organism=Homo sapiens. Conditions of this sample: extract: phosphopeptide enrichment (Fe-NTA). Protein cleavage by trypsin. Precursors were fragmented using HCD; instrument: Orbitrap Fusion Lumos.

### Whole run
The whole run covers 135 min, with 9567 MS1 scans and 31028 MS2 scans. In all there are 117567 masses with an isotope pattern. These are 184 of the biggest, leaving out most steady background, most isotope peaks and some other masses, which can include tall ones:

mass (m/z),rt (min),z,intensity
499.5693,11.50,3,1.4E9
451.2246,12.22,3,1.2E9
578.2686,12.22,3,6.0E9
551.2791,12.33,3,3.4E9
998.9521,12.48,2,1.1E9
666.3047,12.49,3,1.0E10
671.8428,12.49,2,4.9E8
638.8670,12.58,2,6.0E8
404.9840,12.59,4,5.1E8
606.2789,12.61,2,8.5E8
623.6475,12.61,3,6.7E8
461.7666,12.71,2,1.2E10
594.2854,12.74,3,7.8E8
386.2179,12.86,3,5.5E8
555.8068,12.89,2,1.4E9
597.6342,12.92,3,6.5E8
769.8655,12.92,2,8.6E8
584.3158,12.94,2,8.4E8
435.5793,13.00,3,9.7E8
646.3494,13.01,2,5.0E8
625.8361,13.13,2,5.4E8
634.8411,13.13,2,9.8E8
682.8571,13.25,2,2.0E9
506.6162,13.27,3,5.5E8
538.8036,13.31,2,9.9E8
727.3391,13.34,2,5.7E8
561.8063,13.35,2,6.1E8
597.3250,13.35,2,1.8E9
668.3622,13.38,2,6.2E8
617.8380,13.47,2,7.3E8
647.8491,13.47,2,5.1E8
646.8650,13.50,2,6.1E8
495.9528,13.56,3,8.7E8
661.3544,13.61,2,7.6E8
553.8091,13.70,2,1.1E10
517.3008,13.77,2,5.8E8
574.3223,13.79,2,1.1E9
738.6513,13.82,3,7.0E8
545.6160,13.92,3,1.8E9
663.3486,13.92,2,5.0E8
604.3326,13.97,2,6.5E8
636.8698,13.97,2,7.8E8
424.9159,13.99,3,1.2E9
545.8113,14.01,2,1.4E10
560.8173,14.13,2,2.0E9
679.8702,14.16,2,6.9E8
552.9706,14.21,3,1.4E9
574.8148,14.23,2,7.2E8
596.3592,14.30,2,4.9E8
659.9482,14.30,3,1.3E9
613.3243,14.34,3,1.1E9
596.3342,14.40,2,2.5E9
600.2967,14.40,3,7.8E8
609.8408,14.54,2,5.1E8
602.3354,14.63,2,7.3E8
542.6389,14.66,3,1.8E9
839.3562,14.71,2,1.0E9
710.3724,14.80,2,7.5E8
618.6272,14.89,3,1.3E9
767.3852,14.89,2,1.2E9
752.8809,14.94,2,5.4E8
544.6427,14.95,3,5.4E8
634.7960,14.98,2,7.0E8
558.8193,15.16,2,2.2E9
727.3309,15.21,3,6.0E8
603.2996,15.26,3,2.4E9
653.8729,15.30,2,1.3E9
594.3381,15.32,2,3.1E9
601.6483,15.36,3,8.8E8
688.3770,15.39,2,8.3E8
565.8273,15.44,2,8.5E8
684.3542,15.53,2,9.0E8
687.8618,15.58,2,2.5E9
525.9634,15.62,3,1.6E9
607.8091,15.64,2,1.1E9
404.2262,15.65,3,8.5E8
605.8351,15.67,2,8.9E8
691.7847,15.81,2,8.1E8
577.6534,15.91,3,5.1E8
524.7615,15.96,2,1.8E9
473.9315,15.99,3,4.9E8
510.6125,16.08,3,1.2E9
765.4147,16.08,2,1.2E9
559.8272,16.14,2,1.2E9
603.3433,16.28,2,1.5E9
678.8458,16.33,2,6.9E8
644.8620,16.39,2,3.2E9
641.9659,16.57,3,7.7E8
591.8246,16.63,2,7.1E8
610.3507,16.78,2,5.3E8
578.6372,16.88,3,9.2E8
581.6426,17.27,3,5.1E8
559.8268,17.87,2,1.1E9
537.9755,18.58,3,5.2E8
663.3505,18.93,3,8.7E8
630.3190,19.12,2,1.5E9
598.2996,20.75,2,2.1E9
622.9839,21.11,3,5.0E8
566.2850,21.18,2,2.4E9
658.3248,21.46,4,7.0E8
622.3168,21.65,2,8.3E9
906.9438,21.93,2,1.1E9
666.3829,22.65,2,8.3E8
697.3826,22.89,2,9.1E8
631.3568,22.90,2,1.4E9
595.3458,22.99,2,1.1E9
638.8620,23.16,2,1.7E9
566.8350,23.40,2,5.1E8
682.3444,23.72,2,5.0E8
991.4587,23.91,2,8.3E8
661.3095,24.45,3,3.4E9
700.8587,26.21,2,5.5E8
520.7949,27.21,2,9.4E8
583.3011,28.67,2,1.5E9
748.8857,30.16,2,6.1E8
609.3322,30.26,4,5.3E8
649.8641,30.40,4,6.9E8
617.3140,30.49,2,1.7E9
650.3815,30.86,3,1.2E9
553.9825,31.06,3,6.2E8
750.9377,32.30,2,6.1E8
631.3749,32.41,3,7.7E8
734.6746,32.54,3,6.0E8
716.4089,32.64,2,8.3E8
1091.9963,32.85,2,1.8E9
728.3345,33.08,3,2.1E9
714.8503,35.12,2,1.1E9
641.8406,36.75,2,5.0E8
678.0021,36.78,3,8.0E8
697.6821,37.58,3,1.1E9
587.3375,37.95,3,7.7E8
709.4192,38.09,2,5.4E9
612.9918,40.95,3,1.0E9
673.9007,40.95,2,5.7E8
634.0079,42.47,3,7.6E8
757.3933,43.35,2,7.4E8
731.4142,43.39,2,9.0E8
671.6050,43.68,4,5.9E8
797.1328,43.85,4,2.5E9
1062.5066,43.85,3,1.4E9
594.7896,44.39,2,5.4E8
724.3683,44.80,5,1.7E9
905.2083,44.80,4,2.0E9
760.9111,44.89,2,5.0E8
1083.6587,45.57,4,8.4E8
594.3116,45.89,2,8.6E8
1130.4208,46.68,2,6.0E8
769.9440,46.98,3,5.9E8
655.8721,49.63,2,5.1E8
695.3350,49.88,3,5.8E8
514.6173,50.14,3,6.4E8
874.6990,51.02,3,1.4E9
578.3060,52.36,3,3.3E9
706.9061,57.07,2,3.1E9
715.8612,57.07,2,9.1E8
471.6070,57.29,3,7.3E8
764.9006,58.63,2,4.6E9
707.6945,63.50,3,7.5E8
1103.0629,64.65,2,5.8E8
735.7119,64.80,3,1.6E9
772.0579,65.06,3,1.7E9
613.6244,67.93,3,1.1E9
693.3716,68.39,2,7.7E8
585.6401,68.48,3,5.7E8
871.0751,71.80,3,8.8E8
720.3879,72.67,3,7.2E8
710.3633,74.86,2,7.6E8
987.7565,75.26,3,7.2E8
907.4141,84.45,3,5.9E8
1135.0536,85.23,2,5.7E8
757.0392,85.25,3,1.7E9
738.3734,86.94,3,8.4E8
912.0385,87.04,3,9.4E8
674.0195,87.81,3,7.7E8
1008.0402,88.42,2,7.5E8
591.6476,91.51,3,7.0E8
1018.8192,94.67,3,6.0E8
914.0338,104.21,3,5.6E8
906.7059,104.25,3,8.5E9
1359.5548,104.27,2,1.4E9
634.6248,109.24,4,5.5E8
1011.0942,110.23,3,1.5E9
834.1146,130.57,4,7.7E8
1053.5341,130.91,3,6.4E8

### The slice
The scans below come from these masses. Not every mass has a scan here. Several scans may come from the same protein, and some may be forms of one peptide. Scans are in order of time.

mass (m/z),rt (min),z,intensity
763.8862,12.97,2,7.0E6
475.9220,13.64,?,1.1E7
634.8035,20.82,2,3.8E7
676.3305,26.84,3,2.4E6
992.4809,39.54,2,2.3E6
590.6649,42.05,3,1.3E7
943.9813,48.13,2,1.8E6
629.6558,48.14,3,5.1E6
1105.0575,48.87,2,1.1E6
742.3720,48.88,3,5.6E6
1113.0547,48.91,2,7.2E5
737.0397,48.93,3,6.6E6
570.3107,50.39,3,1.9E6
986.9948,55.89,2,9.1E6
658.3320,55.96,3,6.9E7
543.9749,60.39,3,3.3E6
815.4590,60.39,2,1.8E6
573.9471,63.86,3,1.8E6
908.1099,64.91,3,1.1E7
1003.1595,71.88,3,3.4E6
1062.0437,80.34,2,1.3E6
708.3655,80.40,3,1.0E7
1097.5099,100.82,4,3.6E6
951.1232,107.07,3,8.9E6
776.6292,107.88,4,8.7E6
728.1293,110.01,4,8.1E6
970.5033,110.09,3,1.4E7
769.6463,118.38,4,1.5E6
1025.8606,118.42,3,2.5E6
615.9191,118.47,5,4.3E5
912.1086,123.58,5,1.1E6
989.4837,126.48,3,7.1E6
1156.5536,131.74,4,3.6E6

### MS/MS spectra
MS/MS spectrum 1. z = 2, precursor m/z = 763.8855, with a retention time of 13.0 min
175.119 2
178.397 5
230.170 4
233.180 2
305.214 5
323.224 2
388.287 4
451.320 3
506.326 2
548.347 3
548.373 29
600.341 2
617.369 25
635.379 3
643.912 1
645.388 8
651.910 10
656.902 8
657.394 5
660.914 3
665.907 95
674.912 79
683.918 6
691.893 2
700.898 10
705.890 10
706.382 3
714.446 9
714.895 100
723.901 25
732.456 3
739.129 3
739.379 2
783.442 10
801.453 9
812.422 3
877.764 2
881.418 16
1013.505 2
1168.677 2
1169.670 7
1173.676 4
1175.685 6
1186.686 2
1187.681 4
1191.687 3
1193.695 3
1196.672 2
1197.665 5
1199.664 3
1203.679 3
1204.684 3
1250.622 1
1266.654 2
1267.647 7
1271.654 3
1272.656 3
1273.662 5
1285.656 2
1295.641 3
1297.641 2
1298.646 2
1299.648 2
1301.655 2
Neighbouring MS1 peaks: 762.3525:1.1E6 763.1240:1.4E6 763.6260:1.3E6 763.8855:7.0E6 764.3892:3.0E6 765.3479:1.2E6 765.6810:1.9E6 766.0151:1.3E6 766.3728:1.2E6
Assignments:
305.214: intact tag
451.320: y1
548.347: b2
548.373: y2
617.369: b3-H3PO4
714.446: y4-H3PO4
714.895: precursor-H3PO4++
812.422: y4
881.418: b5-H3PO4
Putative IDs:
  [TMTpro]-SRS[Phospho]PS[Phospho]PK[TMTpro] - good
Protein: Serine/arginine-rich splicing factor 7 (SRSF7, Q16629) (or a close relative)

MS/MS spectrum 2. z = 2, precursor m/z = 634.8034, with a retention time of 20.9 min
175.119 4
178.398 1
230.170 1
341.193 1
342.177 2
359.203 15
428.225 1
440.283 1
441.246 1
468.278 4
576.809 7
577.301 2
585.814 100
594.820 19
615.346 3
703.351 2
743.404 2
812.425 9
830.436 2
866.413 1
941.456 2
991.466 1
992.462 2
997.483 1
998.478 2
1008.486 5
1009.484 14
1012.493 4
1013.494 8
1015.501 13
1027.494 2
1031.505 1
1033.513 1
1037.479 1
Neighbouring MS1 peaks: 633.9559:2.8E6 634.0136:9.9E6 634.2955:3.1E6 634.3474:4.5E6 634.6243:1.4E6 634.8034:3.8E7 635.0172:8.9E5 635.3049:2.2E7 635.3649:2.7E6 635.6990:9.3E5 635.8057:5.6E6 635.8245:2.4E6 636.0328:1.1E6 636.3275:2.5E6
Assignments:
175.119: y1
341.193: y3-H2O
342.177: y3-NH3
359.203: y3
428.225: y4-H3PO4
440.283: a1
468.278: b1
585.814: precursor-H3PO4++
615.346: b2
703.351: y6-H3PO4
743.404: b3
812.425: b4-H3PO4
Putative IDs:
  [TMTpro]-YFQS[Phospho]PSR - firm
Protein: Serine/arginine-rich splicing factor 7 (SRSF7, Q16629)

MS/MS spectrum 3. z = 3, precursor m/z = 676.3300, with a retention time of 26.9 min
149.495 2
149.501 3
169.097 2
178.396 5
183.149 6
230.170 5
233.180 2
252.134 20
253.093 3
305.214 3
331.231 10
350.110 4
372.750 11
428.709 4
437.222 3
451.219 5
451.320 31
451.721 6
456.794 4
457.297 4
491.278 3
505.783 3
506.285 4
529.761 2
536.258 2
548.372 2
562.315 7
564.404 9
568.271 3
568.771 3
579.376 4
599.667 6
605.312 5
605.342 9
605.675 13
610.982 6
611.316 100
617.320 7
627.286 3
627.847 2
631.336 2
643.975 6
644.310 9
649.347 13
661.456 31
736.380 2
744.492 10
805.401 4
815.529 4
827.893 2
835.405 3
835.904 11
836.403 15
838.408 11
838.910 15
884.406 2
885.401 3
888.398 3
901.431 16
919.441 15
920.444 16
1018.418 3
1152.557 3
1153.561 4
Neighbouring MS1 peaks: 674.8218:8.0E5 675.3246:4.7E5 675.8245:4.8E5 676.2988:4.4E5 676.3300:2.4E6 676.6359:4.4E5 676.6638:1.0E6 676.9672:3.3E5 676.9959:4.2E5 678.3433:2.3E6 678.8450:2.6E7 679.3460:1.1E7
Assignments:
305.214: intact tag
331.231: y3++
350.110: int. PAT[Phospho]
372.750: y4-H3PO4++
451.320: y1
456.794: y6-H3PO4++
457.297: y6-H3PO4++ isotope
491.278: b2
505.783: y6++
562.315: b3
564.404: y2
631.336: b4-H2O
649.347: b4
661.456: y3
736.380: b5
744.492: y4-H3PO4
805.401: b6-H3PO4
815.529: y5-H3PO4
919.441: b7-H3PO4
920.444: b7-H3PO4 isotope
Putative IDs:
  [TMTpro]-GEASSS[Phospho]NPAT[Phospho]PIK[TMTpro] - good
Protein: Golgin subfamily A member 3 (GOLGA3, Q08378)

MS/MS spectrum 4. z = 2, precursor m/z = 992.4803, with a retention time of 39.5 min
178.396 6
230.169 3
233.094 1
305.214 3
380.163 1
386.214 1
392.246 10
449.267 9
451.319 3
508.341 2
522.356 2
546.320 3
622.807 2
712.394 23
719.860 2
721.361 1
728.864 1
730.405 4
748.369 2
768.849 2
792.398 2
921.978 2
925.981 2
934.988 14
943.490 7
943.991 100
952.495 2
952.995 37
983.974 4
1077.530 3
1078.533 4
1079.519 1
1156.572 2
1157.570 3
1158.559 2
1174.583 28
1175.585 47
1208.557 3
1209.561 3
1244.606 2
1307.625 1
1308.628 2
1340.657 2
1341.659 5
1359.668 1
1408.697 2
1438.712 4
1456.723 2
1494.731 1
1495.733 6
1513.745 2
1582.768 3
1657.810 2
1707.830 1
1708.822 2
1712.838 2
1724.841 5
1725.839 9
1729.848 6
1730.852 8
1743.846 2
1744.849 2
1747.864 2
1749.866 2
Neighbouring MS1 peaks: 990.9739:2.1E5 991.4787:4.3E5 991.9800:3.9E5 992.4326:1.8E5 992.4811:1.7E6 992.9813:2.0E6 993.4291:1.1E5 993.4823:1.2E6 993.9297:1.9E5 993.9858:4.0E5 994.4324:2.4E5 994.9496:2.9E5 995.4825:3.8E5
Assignments:
305.214: intact tag
386.214: y4
392.246: b1
449.267: b2
546.320: b3
712.394: b5-H3PO4
721.361: y7
792.398: y8
943.490: precursor-H3PO4++
1077.530: y11
1156.572: y12-H2O
1174.583: y12
1340.657: y14-H3PO4
1494.731: y16-H3PO4
Putative IDs:
  [TMTpro]-SGPPS[Phospho]PPSTATSFGGPR - firm
Protein: Helicase SRCAP (SRCAP, Q6ZRS2)

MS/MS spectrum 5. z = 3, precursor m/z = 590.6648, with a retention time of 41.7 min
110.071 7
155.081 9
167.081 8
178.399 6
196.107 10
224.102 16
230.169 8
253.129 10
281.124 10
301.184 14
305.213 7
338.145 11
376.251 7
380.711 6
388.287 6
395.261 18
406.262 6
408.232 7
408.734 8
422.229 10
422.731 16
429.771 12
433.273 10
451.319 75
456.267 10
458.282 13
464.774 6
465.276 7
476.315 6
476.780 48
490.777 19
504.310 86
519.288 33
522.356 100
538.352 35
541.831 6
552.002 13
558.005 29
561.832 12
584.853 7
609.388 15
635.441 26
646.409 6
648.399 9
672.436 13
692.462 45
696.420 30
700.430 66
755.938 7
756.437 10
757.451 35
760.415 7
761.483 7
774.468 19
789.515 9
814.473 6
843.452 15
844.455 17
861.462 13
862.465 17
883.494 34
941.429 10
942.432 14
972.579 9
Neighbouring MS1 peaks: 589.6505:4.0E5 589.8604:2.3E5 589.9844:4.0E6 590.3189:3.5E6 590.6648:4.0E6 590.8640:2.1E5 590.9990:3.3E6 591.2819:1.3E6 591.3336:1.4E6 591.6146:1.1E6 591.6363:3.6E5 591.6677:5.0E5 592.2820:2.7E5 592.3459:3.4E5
Assignments:
155.081: int. PG
305.213: intact tag
376.251: b1
395.261: y5++
429.771: y6-H3PO4++
433.273: b2
451.319: y1
458.282: y7-H3PO4++
476.315: a3
504.310: b3
522.356: y2
558.005: precursor-H3PO4+++
584.853: y10-H3PO4++
635.441: y3
672.436: a5
692.462: y4
700.430: b5
757.451: b6
789.515: y5
814.473: b7
883.494: b8-H3PO4
972.579: y8-H3PO4
Putative IDs:
  [TMTpro]-AGAPVGGS[Phospho]PGLAK[TMTpro] - firm
Protein: Helicase SRCAP (SRCAP, Q6ZRS2)

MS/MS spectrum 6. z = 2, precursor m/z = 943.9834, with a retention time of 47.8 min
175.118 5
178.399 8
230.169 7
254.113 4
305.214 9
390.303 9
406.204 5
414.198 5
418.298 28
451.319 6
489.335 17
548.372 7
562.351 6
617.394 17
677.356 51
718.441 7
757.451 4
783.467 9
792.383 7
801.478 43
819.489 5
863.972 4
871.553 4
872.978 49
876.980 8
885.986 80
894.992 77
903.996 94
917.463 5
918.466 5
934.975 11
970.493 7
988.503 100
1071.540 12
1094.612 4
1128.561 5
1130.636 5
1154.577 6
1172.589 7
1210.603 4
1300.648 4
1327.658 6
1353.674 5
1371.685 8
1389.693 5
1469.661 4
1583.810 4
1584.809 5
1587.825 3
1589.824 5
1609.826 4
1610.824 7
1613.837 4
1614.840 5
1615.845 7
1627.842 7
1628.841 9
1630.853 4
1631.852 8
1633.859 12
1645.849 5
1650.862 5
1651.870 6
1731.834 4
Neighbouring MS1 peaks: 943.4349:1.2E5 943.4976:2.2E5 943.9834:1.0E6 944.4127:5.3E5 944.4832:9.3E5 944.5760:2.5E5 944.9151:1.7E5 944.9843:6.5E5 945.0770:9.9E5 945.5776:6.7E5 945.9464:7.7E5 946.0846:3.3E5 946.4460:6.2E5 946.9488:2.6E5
Assignments:
175.118: y1
305.214: intact tag
390.303: a1
406.204: y4
418.298: b1
489.335: b2
617.394: b3
677.356: y7
718.441: b4
792.383: y8
801.478: b5-H3PO4
894.992: precursor-H3PO4++
934.975: precursor-H2O++
970.493: y10-H2O
988.503: y10
1071.540: y11-H3PO4
1172.589: y12-H3PO4
1210.603: b8
1300.648: y13-H3PO4
1371.685: y14-H3PO4
1469.661: y14
Putative IDs:
  [TMTpro]-LAQTT[Phospho]PVDSALGSSR - firm
Protein: DNA-binding protein RFX7 (RFX7, Q2KHR2)

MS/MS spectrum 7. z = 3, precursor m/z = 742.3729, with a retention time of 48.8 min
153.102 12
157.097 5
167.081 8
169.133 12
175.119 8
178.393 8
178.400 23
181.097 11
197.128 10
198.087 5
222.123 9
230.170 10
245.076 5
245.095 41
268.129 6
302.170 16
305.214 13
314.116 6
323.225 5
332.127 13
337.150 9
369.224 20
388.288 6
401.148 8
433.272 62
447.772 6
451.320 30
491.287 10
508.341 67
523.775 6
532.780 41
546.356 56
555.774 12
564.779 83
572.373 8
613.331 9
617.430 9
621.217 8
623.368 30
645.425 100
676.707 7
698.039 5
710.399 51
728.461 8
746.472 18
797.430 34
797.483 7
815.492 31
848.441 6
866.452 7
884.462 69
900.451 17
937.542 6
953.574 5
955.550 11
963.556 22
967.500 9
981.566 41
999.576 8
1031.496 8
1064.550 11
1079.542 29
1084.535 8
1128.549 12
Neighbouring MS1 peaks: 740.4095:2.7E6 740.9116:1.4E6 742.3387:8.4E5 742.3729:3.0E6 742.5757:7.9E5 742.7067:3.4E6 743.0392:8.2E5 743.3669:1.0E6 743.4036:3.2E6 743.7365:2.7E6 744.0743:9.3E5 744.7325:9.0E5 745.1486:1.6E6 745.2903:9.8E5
Assignments:
245.095: int. PM[Oxidation]
305.214: intact tag
314.116: int. SPM[Oxidation]-H2O
332.127: int. SPM[Oxidation]
433.272: b1
451.320: y1
508.341: y2
532.780: y8-CH4SO++
546.356: b2
555.774: y8-H2O++
564.779: y8++
617.430: a3
621.217: int. PM[Oxidation]SSSD
623.368: y3
645.425: b3
710.399: y4
728.461: b4-H2O
746.472: b4
797.430: y5
815.492: b5-H3PO4
866.452: y6-H2O
884.462: y6
967.500: y7-CH4SO
999.576: b7-H3PO4
1031.496: y7
1064.550: y8-CH4SO
1079.542: b7-H2O
1128.549: y8
Putative IDs:
  [TMTpro]-QLVTS[Phospho]PSPM[Oxidation]SSSDGK[TMTpro] - good
Protein: DNA-binding protein RFX7 (RFX7, Q2KHR2)

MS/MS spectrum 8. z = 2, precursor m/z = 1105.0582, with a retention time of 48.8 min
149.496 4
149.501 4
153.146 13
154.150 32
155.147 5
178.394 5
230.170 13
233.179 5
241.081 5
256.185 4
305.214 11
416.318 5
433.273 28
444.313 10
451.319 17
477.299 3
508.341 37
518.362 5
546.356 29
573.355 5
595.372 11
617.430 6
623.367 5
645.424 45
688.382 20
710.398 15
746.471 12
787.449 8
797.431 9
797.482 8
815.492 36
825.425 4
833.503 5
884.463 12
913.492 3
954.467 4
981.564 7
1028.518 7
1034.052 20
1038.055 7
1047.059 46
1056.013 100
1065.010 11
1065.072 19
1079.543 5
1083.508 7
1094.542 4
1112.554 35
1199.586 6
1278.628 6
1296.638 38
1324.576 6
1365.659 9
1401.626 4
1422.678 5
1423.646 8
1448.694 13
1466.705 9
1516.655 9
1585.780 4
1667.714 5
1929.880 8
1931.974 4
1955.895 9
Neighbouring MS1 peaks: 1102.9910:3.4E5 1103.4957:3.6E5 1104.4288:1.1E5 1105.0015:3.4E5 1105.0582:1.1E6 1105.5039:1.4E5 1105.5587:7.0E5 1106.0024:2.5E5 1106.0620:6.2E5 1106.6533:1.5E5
Relative to scan 7, this peptide measures about 16.00 Da lighter. The peaks in common include scan 7's b3, b4, y1, y2, y3, y4, y5 and y6. Moved by the same mass: that scan's y8 to 1112.554.
Assignments:
305.214: intact tag
433.273: b1
451.319: y1
508.341: y2
518.362: a2
546.356: b2
617.430: a3
623.367: y3
645.424: b3
710.398: y4
746.471: b4
797.431: y5
815.492: b5-H3PO4
884.463: y6
1079.543: b7-H2O
1094.542: y8-H2O
1112.554: y8
1199.586: y9
1278.628: y10-H2O
1296.638: y10
1365.659: y11-H3PO4
1466.705: y12-H3PO4
Putative IDs:
  [TMTpro]-QLVTS[Phospho]PSPMSSSDGK[TMTpro] - firm
Protein: DNA-binding protein RFX7 (RFX7, Q2KHR2)

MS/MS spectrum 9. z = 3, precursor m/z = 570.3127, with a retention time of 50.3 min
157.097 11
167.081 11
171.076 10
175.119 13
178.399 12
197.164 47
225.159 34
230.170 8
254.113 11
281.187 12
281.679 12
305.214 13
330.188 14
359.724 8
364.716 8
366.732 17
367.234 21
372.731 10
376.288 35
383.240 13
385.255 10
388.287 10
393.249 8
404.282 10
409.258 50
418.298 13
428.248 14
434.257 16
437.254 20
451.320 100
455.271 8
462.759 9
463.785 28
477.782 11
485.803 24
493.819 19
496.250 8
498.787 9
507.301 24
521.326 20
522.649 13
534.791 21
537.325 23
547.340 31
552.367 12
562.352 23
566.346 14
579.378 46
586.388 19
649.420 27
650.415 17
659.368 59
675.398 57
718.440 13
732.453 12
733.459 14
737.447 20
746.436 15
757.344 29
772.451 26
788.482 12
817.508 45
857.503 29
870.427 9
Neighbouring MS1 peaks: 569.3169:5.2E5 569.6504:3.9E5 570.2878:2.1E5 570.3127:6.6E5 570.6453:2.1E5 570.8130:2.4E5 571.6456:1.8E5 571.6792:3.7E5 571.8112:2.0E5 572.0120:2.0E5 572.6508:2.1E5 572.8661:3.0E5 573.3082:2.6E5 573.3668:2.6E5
Assignments:
281.679: y2-NH3++
305.214: intact tag
418.298: b1
451.320: y1
562.352: y2-NH3
579.378: y2
650.415: y3
659.368: b4-H3PO4
737.447: y4
757.344: b4
772.451: b5-H3PO4
870.427: b5
Putative IDs:
  [TMTpro]-LGS[Phospho]DLTSAQK[TMTpro] picked at isotope +1 - firm
Protein: Golgin subfamily A member 3 (GOLGA3, Q08378)

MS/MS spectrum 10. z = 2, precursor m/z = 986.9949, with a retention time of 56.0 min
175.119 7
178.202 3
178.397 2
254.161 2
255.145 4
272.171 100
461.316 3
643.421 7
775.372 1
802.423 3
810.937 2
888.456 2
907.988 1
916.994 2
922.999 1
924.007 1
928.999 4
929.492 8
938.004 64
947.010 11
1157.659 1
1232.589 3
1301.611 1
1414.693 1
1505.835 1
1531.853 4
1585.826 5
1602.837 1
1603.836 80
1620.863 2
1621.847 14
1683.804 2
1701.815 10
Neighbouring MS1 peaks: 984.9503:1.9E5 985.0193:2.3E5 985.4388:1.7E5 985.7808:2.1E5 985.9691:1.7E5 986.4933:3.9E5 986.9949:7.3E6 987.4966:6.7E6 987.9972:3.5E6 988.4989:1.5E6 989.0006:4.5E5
Assignments:
175.119: y1
254.161: y2-H2O
255.145: y2-NH3
272.171: y2
461.316: b1
643.421: b3-H3PO4
775.372: y7
802.423: b13-H3PO4++
888.456: y8
938.004: precursor-H3PO4++
1157.659: b9-H3PO4
1232.589: y12
1301.611: y13-H3PO4
1414.693: y14-H3PO4
1603.836: b13-H3PO4
1683.804: b13-H2O
1701.815: b13
Putative IDs:
  [TMTpro]-RIS[Phospho]GASELGPFSDPR - firm
Protein: a variant or close relative of Runt-related transcription factor 2 (RUNX2, Q13950)

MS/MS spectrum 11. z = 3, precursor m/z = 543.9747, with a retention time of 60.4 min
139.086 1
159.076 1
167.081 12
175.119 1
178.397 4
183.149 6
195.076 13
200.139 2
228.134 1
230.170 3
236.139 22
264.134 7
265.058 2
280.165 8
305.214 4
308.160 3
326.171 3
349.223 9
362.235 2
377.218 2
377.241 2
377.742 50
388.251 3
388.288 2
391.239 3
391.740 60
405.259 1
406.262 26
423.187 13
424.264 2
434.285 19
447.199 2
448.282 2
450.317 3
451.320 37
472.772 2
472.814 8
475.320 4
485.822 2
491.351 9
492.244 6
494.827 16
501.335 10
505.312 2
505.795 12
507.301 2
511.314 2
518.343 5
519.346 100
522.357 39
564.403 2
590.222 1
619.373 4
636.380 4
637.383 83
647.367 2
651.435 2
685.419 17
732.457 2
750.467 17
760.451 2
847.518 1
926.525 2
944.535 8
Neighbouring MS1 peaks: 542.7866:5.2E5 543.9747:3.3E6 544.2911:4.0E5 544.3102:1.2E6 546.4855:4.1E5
Assignments:
265.058: int. PS[Phospho]
305.214: intact tag
326.171: int. PID
406.262: b1
424.264: y5++
451.320: y1
491.351: a2
501.335: b2-H2O
507.301: y7-H3PO4++
511.314: precursor-H3PO4+++
519.346: b2
522.357: y2
590.222: int. PS[Phospho]PID
619.373: y3-H2O
637.383: y3
685.419: b4-H3PO4
732.457: y4-H2O
750.467: y4
847.518: y5
Putative IDs:
  [TMTpro]-TLPS[Phospho]PIDAK[TMTpro] - firm
Protein: DNA-binding protein RFX7 (RFX7, Q2KHR2)

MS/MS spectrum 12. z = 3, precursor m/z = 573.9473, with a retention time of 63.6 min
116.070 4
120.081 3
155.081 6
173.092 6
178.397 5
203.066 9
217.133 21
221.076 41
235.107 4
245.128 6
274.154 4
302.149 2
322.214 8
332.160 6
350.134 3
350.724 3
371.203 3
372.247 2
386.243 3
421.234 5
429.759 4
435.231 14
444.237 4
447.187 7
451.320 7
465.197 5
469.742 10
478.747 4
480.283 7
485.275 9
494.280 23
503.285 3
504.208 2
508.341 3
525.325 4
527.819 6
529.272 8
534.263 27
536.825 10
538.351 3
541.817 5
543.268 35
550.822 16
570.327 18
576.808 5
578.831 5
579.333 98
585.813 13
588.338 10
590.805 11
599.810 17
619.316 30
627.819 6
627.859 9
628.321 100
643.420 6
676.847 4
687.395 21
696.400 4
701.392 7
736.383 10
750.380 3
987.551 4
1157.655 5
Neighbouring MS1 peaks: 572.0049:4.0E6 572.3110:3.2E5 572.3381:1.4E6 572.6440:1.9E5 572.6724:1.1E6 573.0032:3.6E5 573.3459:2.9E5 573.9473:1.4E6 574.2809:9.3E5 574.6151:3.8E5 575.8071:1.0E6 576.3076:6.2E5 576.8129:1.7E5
Assignments:
120.081: immonium F
155.081: int. GP
203.066: y2-H2O
217.133: int. PF-CO
221.076: y2
235.107: int. FS
245.128: int. PF
302.149: int. GPF
322.214: b3-H3PO4++
332.160: int. PFS
350.134: y3-H2O
350.724: b4-H3PO4++
371.203: b3++
386.243: b5-H3PO4++
429.759: b6-H3PO4++
435.231: b5++
447.187: y4-H2O
465.197: y4
469.742: b6-H2O++
478.747: b6++
494.280: b7-H3PO4++
504.208: y5-H2O
534.263: b7-H2O++
543.268: b7++
550.822: b8-H3PO4++
579.333: b9-H3PO4++
590.805: b8-H2O++
599.810: b8++
619.316: b9-H2O++
627.859: b10-H3PO4++
628.321: b9++
643.420: b3-H3PO4
676.847: b10++
701.392: b11-H3PO4++
750.380: b11++
987.551: b7-H3PO4
1157.655: b9-H3PO4
Putative IDs:
  [TMTpro]-RIS[Phospho]GASELGPFSD - firm
Protein: a variant or close relative of Runt-related transcription factor 2 (RUNX2, Q13950)

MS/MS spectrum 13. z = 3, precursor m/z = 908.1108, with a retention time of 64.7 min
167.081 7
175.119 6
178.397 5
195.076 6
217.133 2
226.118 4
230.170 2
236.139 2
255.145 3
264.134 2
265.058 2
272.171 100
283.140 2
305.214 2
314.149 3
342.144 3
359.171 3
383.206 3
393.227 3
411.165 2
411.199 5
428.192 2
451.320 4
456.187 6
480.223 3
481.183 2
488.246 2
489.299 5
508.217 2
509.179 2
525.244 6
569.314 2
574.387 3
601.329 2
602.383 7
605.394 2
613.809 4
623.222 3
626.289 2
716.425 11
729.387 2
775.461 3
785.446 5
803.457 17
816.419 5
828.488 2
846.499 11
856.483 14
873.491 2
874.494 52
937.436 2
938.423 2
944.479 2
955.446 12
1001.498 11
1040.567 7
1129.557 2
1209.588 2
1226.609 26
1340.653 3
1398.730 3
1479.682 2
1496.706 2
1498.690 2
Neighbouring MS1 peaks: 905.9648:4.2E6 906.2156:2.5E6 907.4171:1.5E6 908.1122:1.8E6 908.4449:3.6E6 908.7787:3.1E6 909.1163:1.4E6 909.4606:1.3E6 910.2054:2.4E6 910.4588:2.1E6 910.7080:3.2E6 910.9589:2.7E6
Assignments:
175.119: y1
226.118: int. PQ
255.145: y2-NH3
265.058: int. PS[Phospho]
272.171: y2
283.140: int. PQG
305.214: intact tag
359.171: int. PFN
411.199: int. PQGQ
488.246: y4
489.299: b2
509.179: int. PS[Phospho]PF
574.387: a3
601.329: y5
602.383: b3
613.809: y11++
623.222: int. PS[Phospho]PFN
626.289: int. PQGQSQ
716.425: b4
729.387: y6
775.461: a5
785.446: b5-H2O
803.457: b5
816.419: y7
846.499: a6
856.483: b6-H2O
874.494: b6
944.479: y8
1001.498: y9
1040.567: b8-H3PO4
1129.557: y10
1209.588: y11-NH3
1226.609: y11
1340.653: y12
1398.730: b11-H3PO4
1479.682: b11-NH3
1496.706: b11
Putative IDs:
  [TMTpro]-PSLNSAPS[Phospho]PFNPQGQSQITDPR - firm
Protein: Runt-related transcription factor 2 (RUNX2, Q13950)

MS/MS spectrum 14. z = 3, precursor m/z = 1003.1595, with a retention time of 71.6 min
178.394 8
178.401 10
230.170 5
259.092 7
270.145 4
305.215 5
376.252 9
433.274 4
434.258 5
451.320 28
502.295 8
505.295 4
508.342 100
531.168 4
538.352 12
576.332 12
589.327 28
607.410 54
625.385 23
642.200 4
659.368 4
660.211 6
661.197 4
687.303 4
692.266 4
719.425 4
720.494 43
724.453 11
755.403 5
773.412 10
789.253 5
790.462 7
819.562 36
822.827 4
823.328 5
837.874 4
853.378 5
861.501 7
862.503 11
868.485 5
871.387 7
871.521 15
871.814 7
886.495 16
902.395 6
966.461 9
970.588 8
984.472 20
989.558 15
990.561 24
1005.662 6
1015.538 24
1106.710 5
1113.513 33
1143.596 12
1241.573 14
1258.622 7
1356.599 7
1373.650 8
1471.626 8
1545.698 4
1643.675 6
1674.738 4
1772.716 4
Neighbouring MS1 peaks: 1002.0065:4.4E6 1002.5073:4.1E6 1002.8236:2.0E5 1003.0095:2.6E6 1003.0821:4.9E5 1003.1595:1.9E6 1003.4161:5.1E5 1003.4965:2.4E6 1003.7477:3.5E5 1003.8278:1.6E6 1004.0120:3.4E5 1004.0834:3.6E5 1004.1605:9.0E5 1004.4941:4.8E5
Assignments:
259.092: int. EE
305.215: intact tag
376.252: b1
433.274: b2
451.320: y1
502.295: b3-H2O
508.342: y2
589.327: b4-H3PO4
607.410: y3
687.303: b4
720.494: y4
773.412: b6-H3PO4
819.562: y5
853.378: b6-H2O
871.387: b6
886.495: b7-H3PO4
966.461: b7-H2O
984.472: b7
1005.662: y7
1015.538: b8-H3PO4
1106.710: y8
1113.513: b8
1143.596: b9-H3PO4
1241.573: b9
1258.622: b10-H3PO4
1356.599: b10
1373.650: b11-H3PO4
1471.626: b11
1545.698: b13-H3PO4
1643.675: b13
1674.738: b14-H3PO4
1772.716: b14
Putative IDs:
  [TMTpro]-AGSS[Phospho]PSLEQDDGDEETSVVIVGK[TMTpro] - tentative
  [TMTpro]-AGS[Phospho]SPSLEQDDGDEETSVVIVGK[TMTpro] - tentative
Protein: Serine/threonine-protein kinase/endoribonuclease IRE1 (ERN1, O75460)

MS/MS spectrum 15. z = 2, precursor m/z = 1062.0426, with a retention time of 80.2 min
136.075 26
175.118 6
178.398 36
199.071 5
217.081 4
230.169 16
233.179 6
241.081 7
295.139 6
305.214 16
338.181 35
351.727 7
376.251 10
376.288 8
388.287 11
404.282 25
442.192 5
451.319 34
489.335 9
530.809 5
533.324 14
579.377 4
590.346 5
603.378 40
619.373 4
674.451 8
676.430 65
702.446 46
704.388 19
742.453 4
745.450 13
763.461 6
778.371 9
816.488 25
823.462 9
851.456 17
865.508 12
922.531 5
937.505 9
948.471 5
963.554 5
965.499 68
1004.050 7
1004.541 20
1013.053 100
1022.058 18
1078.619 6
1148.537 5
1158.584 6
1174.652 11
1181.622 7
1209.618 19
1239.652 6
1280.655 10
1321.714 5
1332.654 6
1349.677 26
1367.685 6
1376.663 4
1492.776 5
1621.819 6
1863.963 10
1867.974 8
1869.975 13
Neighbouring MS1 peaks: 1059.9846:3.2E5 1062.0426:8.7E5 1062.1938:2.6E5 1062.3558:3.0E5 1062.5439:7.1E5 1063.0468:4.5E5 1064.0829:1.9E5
Assignments:
305.214: intact tag
376.288: a1
404.282: b1
451.319: y1
530.809: y7-H3PO4++
533.324: b2
579.377: y2
590.346: b3
676.430: y3
704.388: b4
745.450: y4-H3PO4
816.488: y5-H3PO4
823.462: a5
851.456: b5
937.505: a6
948.471: b6-NH3
963.554: y6-H3PO4
965.499: b6
1013.053: precursor-H3PO4++
1158.584: y7
1174.652: y8-H3PO4
1181.622: a8
1209.618: b8
1280.655: b9
1321.714: y9-H3PO4
1349.677: b10-H3PO4
1492.776: y11-H3PO4
1621.819: y12-H3PO4
Putative IDs:
  [TMTpro]-VEGNFNPFAS[Phospho]PQK[TMTpro] - firm
Protein: Protein ILRUN (ILRUN, Q9H6K1)

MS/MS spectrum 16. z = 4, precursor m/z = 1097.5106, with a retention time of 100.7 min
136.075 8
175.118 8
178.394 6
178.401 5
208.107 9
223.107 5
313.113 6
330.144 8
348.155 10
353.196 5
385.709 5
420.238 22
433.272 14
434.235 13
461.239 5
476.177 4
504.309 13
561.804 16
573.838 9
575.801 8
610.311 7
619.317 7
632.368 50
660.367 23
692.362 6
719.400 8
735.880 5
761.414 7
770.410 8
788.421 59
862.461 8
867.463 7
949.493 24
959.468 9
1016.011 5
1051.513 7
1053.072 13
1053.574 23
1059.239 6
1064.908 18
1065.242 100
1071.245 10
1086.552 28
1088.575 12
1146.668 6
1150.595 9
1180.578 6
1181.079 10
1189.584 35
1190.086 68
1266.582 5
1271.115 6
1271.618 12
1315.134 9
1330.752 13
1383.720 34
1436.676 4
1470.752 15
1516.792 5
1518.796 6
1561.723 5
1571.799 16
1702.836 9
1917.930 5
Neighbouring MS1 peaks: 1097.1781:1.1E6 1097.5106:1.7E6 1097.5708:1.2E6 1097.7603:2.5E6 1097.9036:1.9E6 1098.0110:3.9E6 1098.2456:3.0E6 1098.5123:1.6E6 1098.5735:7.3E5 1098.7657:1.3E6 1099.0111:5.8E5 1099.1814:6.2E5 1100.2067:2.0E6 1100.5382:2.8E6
Assignments:
136.075: immonium Y
175.118: y1
330.144: int. SYP-H2O
348.155: int. SYP
433.272: b1
461.239: int. PSYL
504.309: b2
632.368: b3
660.367: y6
692.362: y13++
719.400: b4
735.880: y14++
761.414: y7
788.421: b5-H3PO4
862.461: y8
949.493: y9
959.468: y18++
1016.011: y19++
1086.552: y10
1180.578: y22-H2O++
1181.079: y22-NH3++
1189.584: y22++
1190.086: y22++ isotope
1266.582: b8
1271.115: y23++
1271.618: y23++ isotope
1383.720: y13
1470.752: y14
1571.799: y15
1702.836: y16
1917.930: y18
Putative IDs:
  [TMTpro]-QAQSS[Phospho]PPWSYDQSYPSYLSQMTSPSIHSTTPLSSTR - good
Protein: Runt-related transcription factor 2 (RUNX2, Q13950)

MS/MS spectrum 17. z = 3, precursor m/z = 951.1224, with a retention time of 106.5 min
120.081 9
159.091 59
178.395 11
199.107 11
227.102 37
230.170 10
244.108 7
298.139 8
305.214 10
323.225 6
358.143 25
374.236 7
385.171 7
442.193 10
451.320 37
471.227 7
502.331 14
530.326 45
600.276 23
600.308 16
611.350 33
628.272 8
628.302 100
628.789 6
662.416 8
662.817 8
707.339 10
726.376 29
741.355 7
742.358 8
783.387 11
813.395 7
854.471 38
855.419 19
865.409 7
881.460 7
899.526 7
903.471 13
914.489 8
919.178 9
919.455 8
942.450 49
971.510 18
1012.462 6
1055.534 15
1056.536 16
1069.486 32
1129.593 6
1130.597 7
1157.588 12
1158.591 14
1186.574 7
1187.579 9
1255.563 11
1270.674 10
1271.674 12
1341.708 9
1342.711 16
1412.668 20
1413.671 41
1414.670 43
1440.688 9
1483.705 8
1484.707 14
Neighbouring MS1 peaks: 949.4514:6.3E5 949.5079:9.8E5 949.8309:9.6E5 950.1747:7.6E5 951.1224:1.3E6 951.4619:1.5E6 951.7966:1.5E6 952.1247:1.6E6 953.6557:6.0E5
Assignments:
159.091: immonium W
199.107: int. PE-CO
227.102: int. PE
244.108: int. GW
298.139: int. APE
305.214: intact tag
358.143: int. PEM
385.171: int. PGTE
442.193: int. PGTEG
451.320: y1
471.227: int. PEML
530.326: b3-H3PO4
600.308: a3
611.350: y2
628.272: int. PGTEGW
628.302: b3
707.339: b4-H2O
726.376: y3
742.358: y10++
855.419: y4
865.409: b6-H2O
914.489: b7-H3PO4
942.450: y5
971.510: b8-H3PO4
1012.462: b7
1055.534: y6
1056.536: y6 isotope
1069.486: b8
1157.588: b9-H3PO4
1158.591: b9-H3PO4 isotope
1186.574: y7
1187.579: y7 isotope
1255.563: b9
1270.674: b10-H3PO4
1271.674: b10-H3PO4 isotope
1341.708: b11-H3PO4
1412.668: y9
1483.705: y10
1484.707: y10 isotope
Putative IDs:
  [TMTpro]-S[Phospho]GVPGTEGWIAPEMLSEDC[Carbamidomethyl]K[TMTpro] - firm
Protein: Serine/threonine-protein kinase/endoribonuclease IRE1 (ERN1, O75460)

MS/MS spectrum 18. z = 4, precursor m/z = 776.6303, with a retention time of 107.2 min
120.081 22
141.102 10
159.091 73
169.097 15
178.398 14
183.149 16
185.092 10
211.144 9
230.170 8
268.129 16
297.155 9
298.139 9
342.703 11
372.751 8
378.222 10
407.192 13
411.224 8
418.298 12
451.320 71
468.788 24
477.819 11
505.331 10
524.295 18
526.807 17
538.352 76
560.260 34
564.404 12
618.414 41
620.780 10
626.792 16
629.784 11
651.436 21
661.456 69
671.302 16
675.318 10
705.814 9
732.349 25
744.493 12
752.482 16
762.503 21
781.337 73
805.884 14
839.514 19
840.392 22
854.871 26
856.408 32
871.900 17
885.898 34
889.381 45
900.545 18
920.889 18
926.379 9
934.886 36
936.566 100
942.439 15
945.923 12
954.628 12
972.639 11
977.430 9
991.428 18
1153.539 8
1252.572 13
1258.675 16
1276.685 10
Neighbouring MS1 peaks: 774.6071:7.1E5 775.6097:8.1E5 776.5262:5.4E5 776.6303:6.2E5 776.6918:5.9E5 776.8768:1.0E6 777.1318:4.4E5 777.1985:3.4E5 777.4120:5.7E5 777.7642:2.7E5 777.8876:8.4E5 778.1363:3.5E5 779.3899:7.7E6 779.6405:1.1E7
Assignments:
120.081: immonium F
159.091: immonium W
185.092: int. PS
451.320: y1
468.788: y6++
538.352: y2
620.780: b8-H2O++
629.784: b8++
651.436: y3
671.302: b9-H2O++
732.349: b11-H3PO4++
752.482: y4
781.337: b11++
805.884: b12-H3PO4++
839.514: y5
854.871: b12++
885.898: b13-H3PO4++
926.379: b13-NH3++
934.886: b13++
936.566: y6
942.439: b14-H3PO4++
991.428: b14++
Putative IDs:
  [TMTpro]-RISDDDT[Phospho]ATSDFC[Carbamidomethyl]LWPSTLSK[TMTpro] - tentative
  [TMTpro]-RIS[Phospho]DDDTATSDFC[Carbamidomethyl]LWPSTLSK[TMTpro] - speculative
  [TMTpro]-RISDDDTATS[Phospho]DFC[Carbamidomethyl]LWPSTLSK[TMTpro] - speculative
  [TMTpro]-RISDDDTAT[Phospho]SDFC[Carbamidomethyl]LWPSTLSK[TMTpro] - speculative
Protein: Runt-related transcription factor 2 (RUNX2, Q13950)

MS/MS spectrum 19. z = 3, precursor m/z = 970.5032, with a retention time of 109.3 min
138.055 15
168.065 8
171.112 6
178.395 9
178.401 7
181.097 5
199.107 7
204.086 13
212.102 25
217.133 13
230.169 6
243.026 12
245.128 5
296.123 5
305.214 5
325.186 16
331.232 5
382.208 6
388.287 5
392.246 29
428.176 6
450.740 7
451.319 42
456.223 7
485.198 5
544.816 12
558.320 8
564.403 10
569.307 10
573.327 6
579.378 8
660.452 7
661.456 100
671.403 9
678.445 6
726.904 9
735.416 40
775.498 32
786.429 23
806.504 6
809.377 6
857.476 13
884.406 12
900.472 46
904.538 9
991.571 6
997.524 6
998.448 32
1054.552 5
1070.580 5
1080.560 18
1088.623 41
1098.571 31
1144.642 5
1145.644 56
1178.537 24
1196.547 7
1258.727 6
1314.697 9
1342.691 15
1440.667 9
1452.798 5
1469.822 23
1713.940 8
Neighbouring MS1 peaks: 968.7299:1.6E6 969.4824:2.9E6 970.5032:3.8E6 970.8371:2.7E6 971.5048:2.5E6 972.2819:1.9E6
Assignments:
171.112: int. LG
181.097: int. PT-H2O
199.107: int. PT
212.102: int. NP
217.133: int. PF-CO
245.128: int. PF
305.214: intact tag
325.186: int. PNL
331.232: y3++
382.208: int. PNLG
392.246: b1
428.176: int. DNPT
451.319: y1
456.223: int. PFPN
544.816: y7++
558.320: b3-H3PO4
564.403: y2
569.307: int. PFPNL
573.327: y8++
661.456: y3
671.403: b4-H3PO4
726.904: y11-NH3++
735.416: y11++
775.498: y4
786.429: b5-H3PO4
857.476: y13++
884.406: b5
900.472: b6-H3PO4
904.538: y5
991.571: y6
997.524: b7-H3PO4
998.448: b6
1088.623: y7
1098.571: b8-H3PO4
1145.644: y8
1178.537: b8-H2O
1196.547: b8
1258.727: y9
1342.691: b10-H3PO4
1440.667: b10
1452.798: y11-NH3
1469.822: y11
1713.940: y13
Putative IDs:
  [TMTpro]-SPS[Phospho]LDNPTPFPNLGPSENPLK[TMTpro] - good
Protein: Interferon regulatory factor 3 (IRF3, Q14653)

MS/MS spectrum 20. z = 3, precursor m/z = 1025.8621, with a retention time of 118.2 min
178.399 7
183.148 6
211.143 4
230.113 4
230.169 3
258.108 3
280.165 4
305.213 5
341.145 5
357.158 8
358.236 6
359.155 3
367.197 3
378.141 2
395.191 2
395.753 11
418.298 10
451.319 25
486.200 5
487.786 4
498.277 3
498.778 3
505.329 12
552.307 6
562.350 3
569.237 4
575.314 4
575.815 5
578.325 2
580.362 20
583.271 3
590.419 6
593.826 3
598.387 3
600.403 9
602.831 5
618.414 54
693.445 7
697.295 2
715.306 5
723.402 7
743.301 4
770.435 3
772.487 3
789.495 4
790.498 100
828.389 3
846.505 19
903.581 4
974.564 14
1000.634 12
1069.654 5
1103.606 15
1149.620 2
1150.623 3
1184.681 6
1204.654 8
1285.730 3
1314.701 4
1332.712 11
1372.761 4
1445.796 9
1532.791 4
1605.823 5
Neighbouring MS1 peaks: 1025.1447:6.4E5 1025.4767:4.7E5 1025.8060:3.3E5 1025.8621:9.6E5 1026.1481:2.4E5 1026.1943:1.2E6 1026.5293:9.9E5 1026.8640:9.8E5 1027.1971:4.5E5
Assignments:
183.148: int. LP-CO
211.143: int. LP
230.113: int. TQ
258.108: int. QE
305.213: intact tag
341.145: int. QET-H2O
357.158: int. PMQ
359.155: int. QET
378.141: int. S[Phospho]PL
395.753: y4++
418.298: b1
451.319: y1
486.200: int. PMQE
505.329: b2
562.350: y2-H2O
575.314: y7-H2O++
575.815: y7-H2O++ isotope
580.362: y2
590.419: a3
600.403: b3-H2O
618.414: b3
693.445: y3
715.306: int. PMQETQ
772.487: y4-H2O
790.498: y4
846.505: b5
903.581: y5
974.564: b6
1000.634: y6
1069.654: y7-H3PO4
1103.606: b7
1149.620: y7-H2O
1150.623: y7-H2O isotope
1184.681: y8-H3PO4
1204.654: b8
1285.730: y9-H3PO4
1314.701: b9-H2O
1332.712: b9
1372.761: y10-H3PO4
1445.796: b10
1532.791: y11-H3PO4
1605.823: b11
Putative IDs:
  [TMTpro]-LSLPMQETQLC[Carbamidomethyl]STDS[Phospho]PLPLEK[TMTpro] - firm
Protein: Golgin subfamily A member 3 (GOLGA3, Q08378)

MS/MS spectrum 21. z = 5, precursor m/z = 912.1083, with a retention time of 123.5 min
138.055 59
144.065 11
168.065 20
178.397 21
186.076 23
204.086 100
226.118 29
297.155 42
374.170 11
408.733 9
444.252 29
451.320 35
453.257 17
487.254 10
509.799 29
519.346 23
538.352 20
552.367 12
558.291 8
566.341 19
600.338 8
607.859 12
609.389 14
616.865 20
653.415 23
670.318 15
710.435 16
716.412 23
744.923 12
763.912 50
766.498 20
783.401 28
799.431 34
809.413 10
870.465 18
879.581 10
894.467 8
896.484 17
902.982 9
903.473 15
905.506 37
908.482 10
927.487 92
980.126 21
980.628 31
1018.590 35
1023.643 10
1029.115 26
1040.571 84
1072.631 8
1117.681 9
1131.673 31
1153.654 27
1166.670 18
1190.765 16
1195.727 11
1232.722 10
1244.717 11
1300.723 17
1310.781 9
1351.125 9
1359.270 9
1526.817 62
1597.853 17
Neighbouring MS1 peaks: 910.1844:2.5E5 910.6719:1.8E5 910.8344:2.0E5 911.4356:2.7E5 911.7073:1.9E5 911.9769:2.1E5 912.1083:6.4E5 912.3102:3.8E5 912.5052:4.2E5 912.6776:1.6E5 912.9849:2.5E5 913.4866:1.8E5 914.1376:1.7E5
Assignments: -
Putative IDs: unknown

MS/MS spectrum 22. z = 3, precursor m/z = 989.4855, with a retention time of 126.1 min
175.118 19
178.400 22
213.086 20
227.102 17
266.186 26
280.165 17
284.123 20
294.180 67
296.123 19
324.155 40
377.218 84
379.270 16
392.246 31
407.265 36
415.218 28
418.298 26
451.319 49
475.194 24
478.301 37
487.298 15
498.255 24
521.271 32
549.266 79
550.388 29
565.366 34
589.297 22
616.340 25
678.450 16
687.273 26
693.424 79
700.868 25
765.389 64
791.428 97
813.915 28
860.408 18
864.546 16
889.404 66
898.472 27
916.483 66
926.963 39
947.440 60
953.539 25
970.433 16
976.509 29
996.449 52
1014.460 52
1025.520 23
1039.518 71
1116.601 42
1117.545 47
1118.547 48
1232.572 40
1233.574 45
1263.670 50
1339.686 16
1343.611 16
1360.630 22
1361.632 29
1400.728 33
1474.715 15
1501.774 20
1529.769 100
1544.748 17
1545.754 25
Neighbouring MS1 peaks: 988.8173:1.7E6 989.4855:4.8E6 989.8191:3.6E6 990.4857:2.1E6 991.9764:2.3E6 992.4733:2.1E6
Assignments:
284.123: int. PDA
294.180: int. PPV
324.155: int. EPP
415.218: y4
418.298: b1
475.194: int. PPVT[Phospho]
498.255: y5-H3PO4
549.266: int. PPEPQ
565.366: b2
687.273: int. PPVT[Phospho]PD
693.424: b3
700.868: b8++
765.389: b9++
791.428: y8-H3PO4
813.915: b10++
889.404: y8
926.963: b12++
953.539: b5
1039.518: b14++
1116.601: b6
1263.670: b7
1339.686: y13-H3PO4
1400.728: b8
1501.774: a9
1529.769: b9
Putative IDs:
  [TMTpro]-LFQPYYFHEPPEPQPPVT[Phospho]PDAL - firm
Protein: Serine/threonine-protein kinase/endoribonuclease IRE1 (ERN1, O75460)

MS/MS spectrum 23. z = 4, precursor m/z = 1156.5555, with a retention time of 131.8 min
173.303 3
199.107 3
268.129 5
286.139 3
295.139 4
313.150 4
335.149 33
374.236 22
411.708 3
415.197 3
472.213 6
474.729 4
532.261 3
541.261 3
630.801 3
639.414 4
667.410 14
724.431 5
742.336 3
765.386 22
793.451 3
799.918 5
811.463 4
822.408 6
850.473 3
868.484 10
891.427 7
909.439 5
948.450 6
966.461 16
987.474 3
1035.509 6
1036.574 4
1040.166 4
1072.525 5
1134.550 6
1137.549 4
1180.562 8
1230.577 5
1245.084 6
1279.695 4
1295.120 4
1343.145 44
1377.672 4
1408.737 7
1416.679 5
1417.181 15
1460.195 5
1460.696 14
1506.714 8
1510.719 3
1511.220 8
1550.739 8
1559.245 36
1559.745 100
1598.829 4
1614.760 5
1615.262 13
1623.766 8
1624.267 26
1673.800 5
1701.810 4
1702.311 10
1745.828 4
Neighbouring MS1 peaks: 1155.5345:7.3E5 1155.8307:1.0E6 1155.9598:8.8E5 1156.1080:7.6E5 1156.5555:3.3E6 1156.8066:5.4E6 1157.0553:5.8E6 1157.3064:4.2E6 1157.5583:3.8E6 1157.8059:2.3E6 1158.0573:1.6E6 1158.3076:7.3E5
Assignments:
199.107: int. PT
268.129: int. GVE-H2O
286.139: int. GVE
313.150: int. SGPA
335.149: y2
472.213: b1
541.261: int. PASGVE
667.410: b4-H3PO4
724.431: b5-H3PO4
765.386: b4
799.918: y13++
811.463: b6-H3PO4
822.408: b5
868.484: b7-H3PO4
891.427: b6-H2O
909.439: b6
948.450: b7-H2O
966.461: b7
987.474: y16++
1036.574: b9-H3PO4
1072.525: y18++
1134.550: b9
1180.562: y20++
1230.577: y10
1245.084: y21++
1279.695: b12-H3PO4
1343.145: y23++
1377.672: b12
1408.737: b13-H3PO4
1416.679: y24++
1417.181: y24++ isotope
1460.195: y25++
1460.696: y25++ isotope
1506.714: b13
1510.719: y26++
1511.220: y26++ isotope
1550.739: y27-NH3++
1559.245: y27++
1559.745: y27++ isotope
1598.829: y13
1614.760: y28-H2O++
1615.262: y28-NH3++
1623.766: y28++
1624.267: y28++ isotope
1701.810: y30++
1702.311: y30++ isotope
1745.828: b31++
Putative IDs:
  [TMTpro]-S[Phospho]PPVGSGPASGVEPTSFPVESEAVMEDVLRPLEQALEDC[Carbamidomethyl]R - firm
Protein: Steroid receptor RNA activator 1 (SRA1, Q9HD15)

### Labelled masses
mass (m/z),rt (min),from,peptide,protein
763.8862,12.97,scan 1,[TMTpro]-SRS[Phospho]PS[Phospho]PK[TMTpro],SRSF7 (or a close relative)
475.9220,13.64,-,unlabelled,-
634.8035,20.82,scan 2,[TMTpro]-YFQS[Phospho]PSR,SRSF7
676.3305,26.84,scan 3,[TMTpro]-GEASSS[Phospho]NPAT[Phospho]PIK[TMTpro],GOLGA3
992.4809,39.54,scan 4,[TMTpro]-SGPPS[Phospho]PPSTATSFGGPR,SRCAP
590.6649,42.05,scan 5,[TMTpro]-AGAPVGGS[Phospho]PGLAK[TMTpro],SRCAP
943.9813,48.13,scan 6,[TMTpro]-LAQTT[Phospho]PVDSALGSSR,RFX7
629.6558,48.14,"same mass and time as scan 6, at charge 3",[TMTpro]-LAQTT[Phospho]PVDSALGSSR,RFX7
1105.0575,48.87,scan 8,[TMTpro]-QLVTS[Phospho]PSPMSSSDGK[TMTpro],RFX7
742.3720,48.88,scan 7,[TMTpro]-QLVTS[Phospho]PSPM[Oxidation]SSSDGK[TMTpro],RFX7
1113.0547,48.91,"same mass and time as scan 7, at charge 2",[TMTpro]-QLVTS[Phospho]PSPM[Oxidation]SSSDGK[TMTpro],RFX7
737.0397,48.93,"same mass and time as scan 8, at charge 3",[TMTpro]-QLVTS[Phospho]PSPMSSSDGK[TMTpro],RFX7
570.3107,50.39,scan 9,[TMTpro]-LGS[Phospho]DLTSAQK[TMTpro] picked at isotope +1,GOLGA3
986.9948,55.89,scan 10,[TMTpro]-RIS[Phospho]GASELGPFSDPR,a variant or close relative of RUNX2
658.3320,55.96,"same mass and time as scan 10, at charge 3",[TMTpro]-RIS[Phospho]GASELGPFSDPR,a variant or close relative of RUNX2
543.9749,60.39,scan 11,[TMTpro]-TLPS[Phospho]PIDAK[TMTpro],RFX7
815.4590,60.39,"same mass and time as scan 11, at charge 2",[TMTpro]-TLPS[Phospho]PIDAK[TMTpro],RFX7
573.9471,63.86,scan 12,[TMTpro]-RIS[Phospho]GASELGPFSD,a variant or close relative of RUNX2
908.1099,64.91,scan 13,[TMTpro]-PSLNSAPS[Phospho]PFNPQGQSQITDPR,RUNX2
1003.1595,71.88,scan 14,[TMTpro]-AGSS[Phospho]PSLEQDDGDEETSVVIVGK[TMTpro] (site uncertain),ERN1
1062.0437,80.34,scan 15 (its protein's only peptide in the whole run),[TMTpro]-VEGNFNPFAS[Phospho]PQK[TMTpro],ILRUN (rests on one peptide)
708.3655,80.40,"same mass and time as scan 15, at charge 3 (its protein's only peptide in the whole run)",[TMTpro]-VEGNFNPFAS[Phospho]PQK[TMTpro],ILRUN (rests on one peptide)
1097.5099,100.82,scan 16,[TMTpro]-QAQSS[Phospho]PPWSYDQSYPSYLSQMTSPSIHSTTPLSSTR,RUNX2
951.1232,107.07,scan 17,[TMTpro]-S[Phospho]GVPGTEGWIAPEMLSEDC[Carbamidomethyl]K[TMTpro],ERN1
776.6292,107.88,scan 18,[TMTpro]-RISDDDT[Phospho]ATSDFC[Carbamidomethyl]LWPSTLSK[TMTpro] (site uncertain),RUNX2
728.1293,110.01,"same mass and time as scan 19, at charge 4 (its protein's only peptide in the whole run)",[TMTpro]-SPS[Phospho]LDNPTPFPNLGPSENPLK[TMTpro],IRF3 (rests on one peptide)
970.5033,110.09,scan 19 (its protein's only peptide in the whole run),[TMTpro]-SPS[Phospho]LDNPTPFPNLGPSENPLK[TMTpro],IRF3 (rests on one peptide)
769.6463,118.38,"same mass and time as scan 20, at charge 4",[TMTpro]-LSLPMQETQLC[Carbamidomethyl]STDS[Phospho]PLPLEK[TMTpro],GOLGA3
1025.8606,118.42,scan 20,[TMTpro]-LSLPMQETQLC[Carbamidomethyl]STDS[Phospho]PLPLEK[TMTpro],GOLGA3
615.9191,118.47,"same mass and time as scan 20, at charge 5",[TMTpro]-LSLPMQETQLC[Carbamidomethyl]STDS[Phospho]PLPLEK[TMTpro],GOLGA3
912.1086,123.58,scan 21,unlabelled,-
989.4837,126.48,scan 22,[TMTpro]-LFQPYYFHEPPEPQPPVT[Phospho]PDAL,ERN1
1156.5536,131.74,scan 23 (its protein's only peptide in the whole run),[TMTpro]-S[Phospho]PPVGSGPASGVEPTSFPVESEAVMEDVLRPLEQALEDC[Carbamidomethyl]R,SRA1 (rests on one peptide)

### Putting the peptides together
- Scans 1 and 2: 2 peptides of Serine/arginine-rich splicing factor 7 (SRSF7, Q16629). These scans cover residues 189-195 and 213-219 of its 238 residues. 1 of the peptides could also come from a close relative.
- Scans 3, 9 and 20: 3 peptides of Golgin subfamily A member 3 (GOLGA3, Q08378). These scans cover residues 126-146, 981-990 and 1387-1399 of its 1498 residues.
- Scans 4 and 5: 2 peptides of Helicase SRCAP (SRCAP, Q6ZRS2). These scans cover residues 1855-1871 and 3141-3153 of its 3230 residues.
- Scans 6, 7, 8 and 11: 3 peptides of DNA-binding protein RFX7 (RFX7, Q2KHR2). These scans cover residues 296-304, 375-389 and 984-998 of its 1460 residues.
- Scans 10, 12, 13, 16 and 18: 5 peptides of Runt-related transcription factor 2 (RUNX2, Q13950) or of its close relatives.
- Scans 14, 17 and 22: 3 peptides of Serine/threonine-protein kinase/endoribonuclease IRE1 (ERN1, O75460). These scans cover residues 546-568, 729-748 and 956-977 of its 977 residues.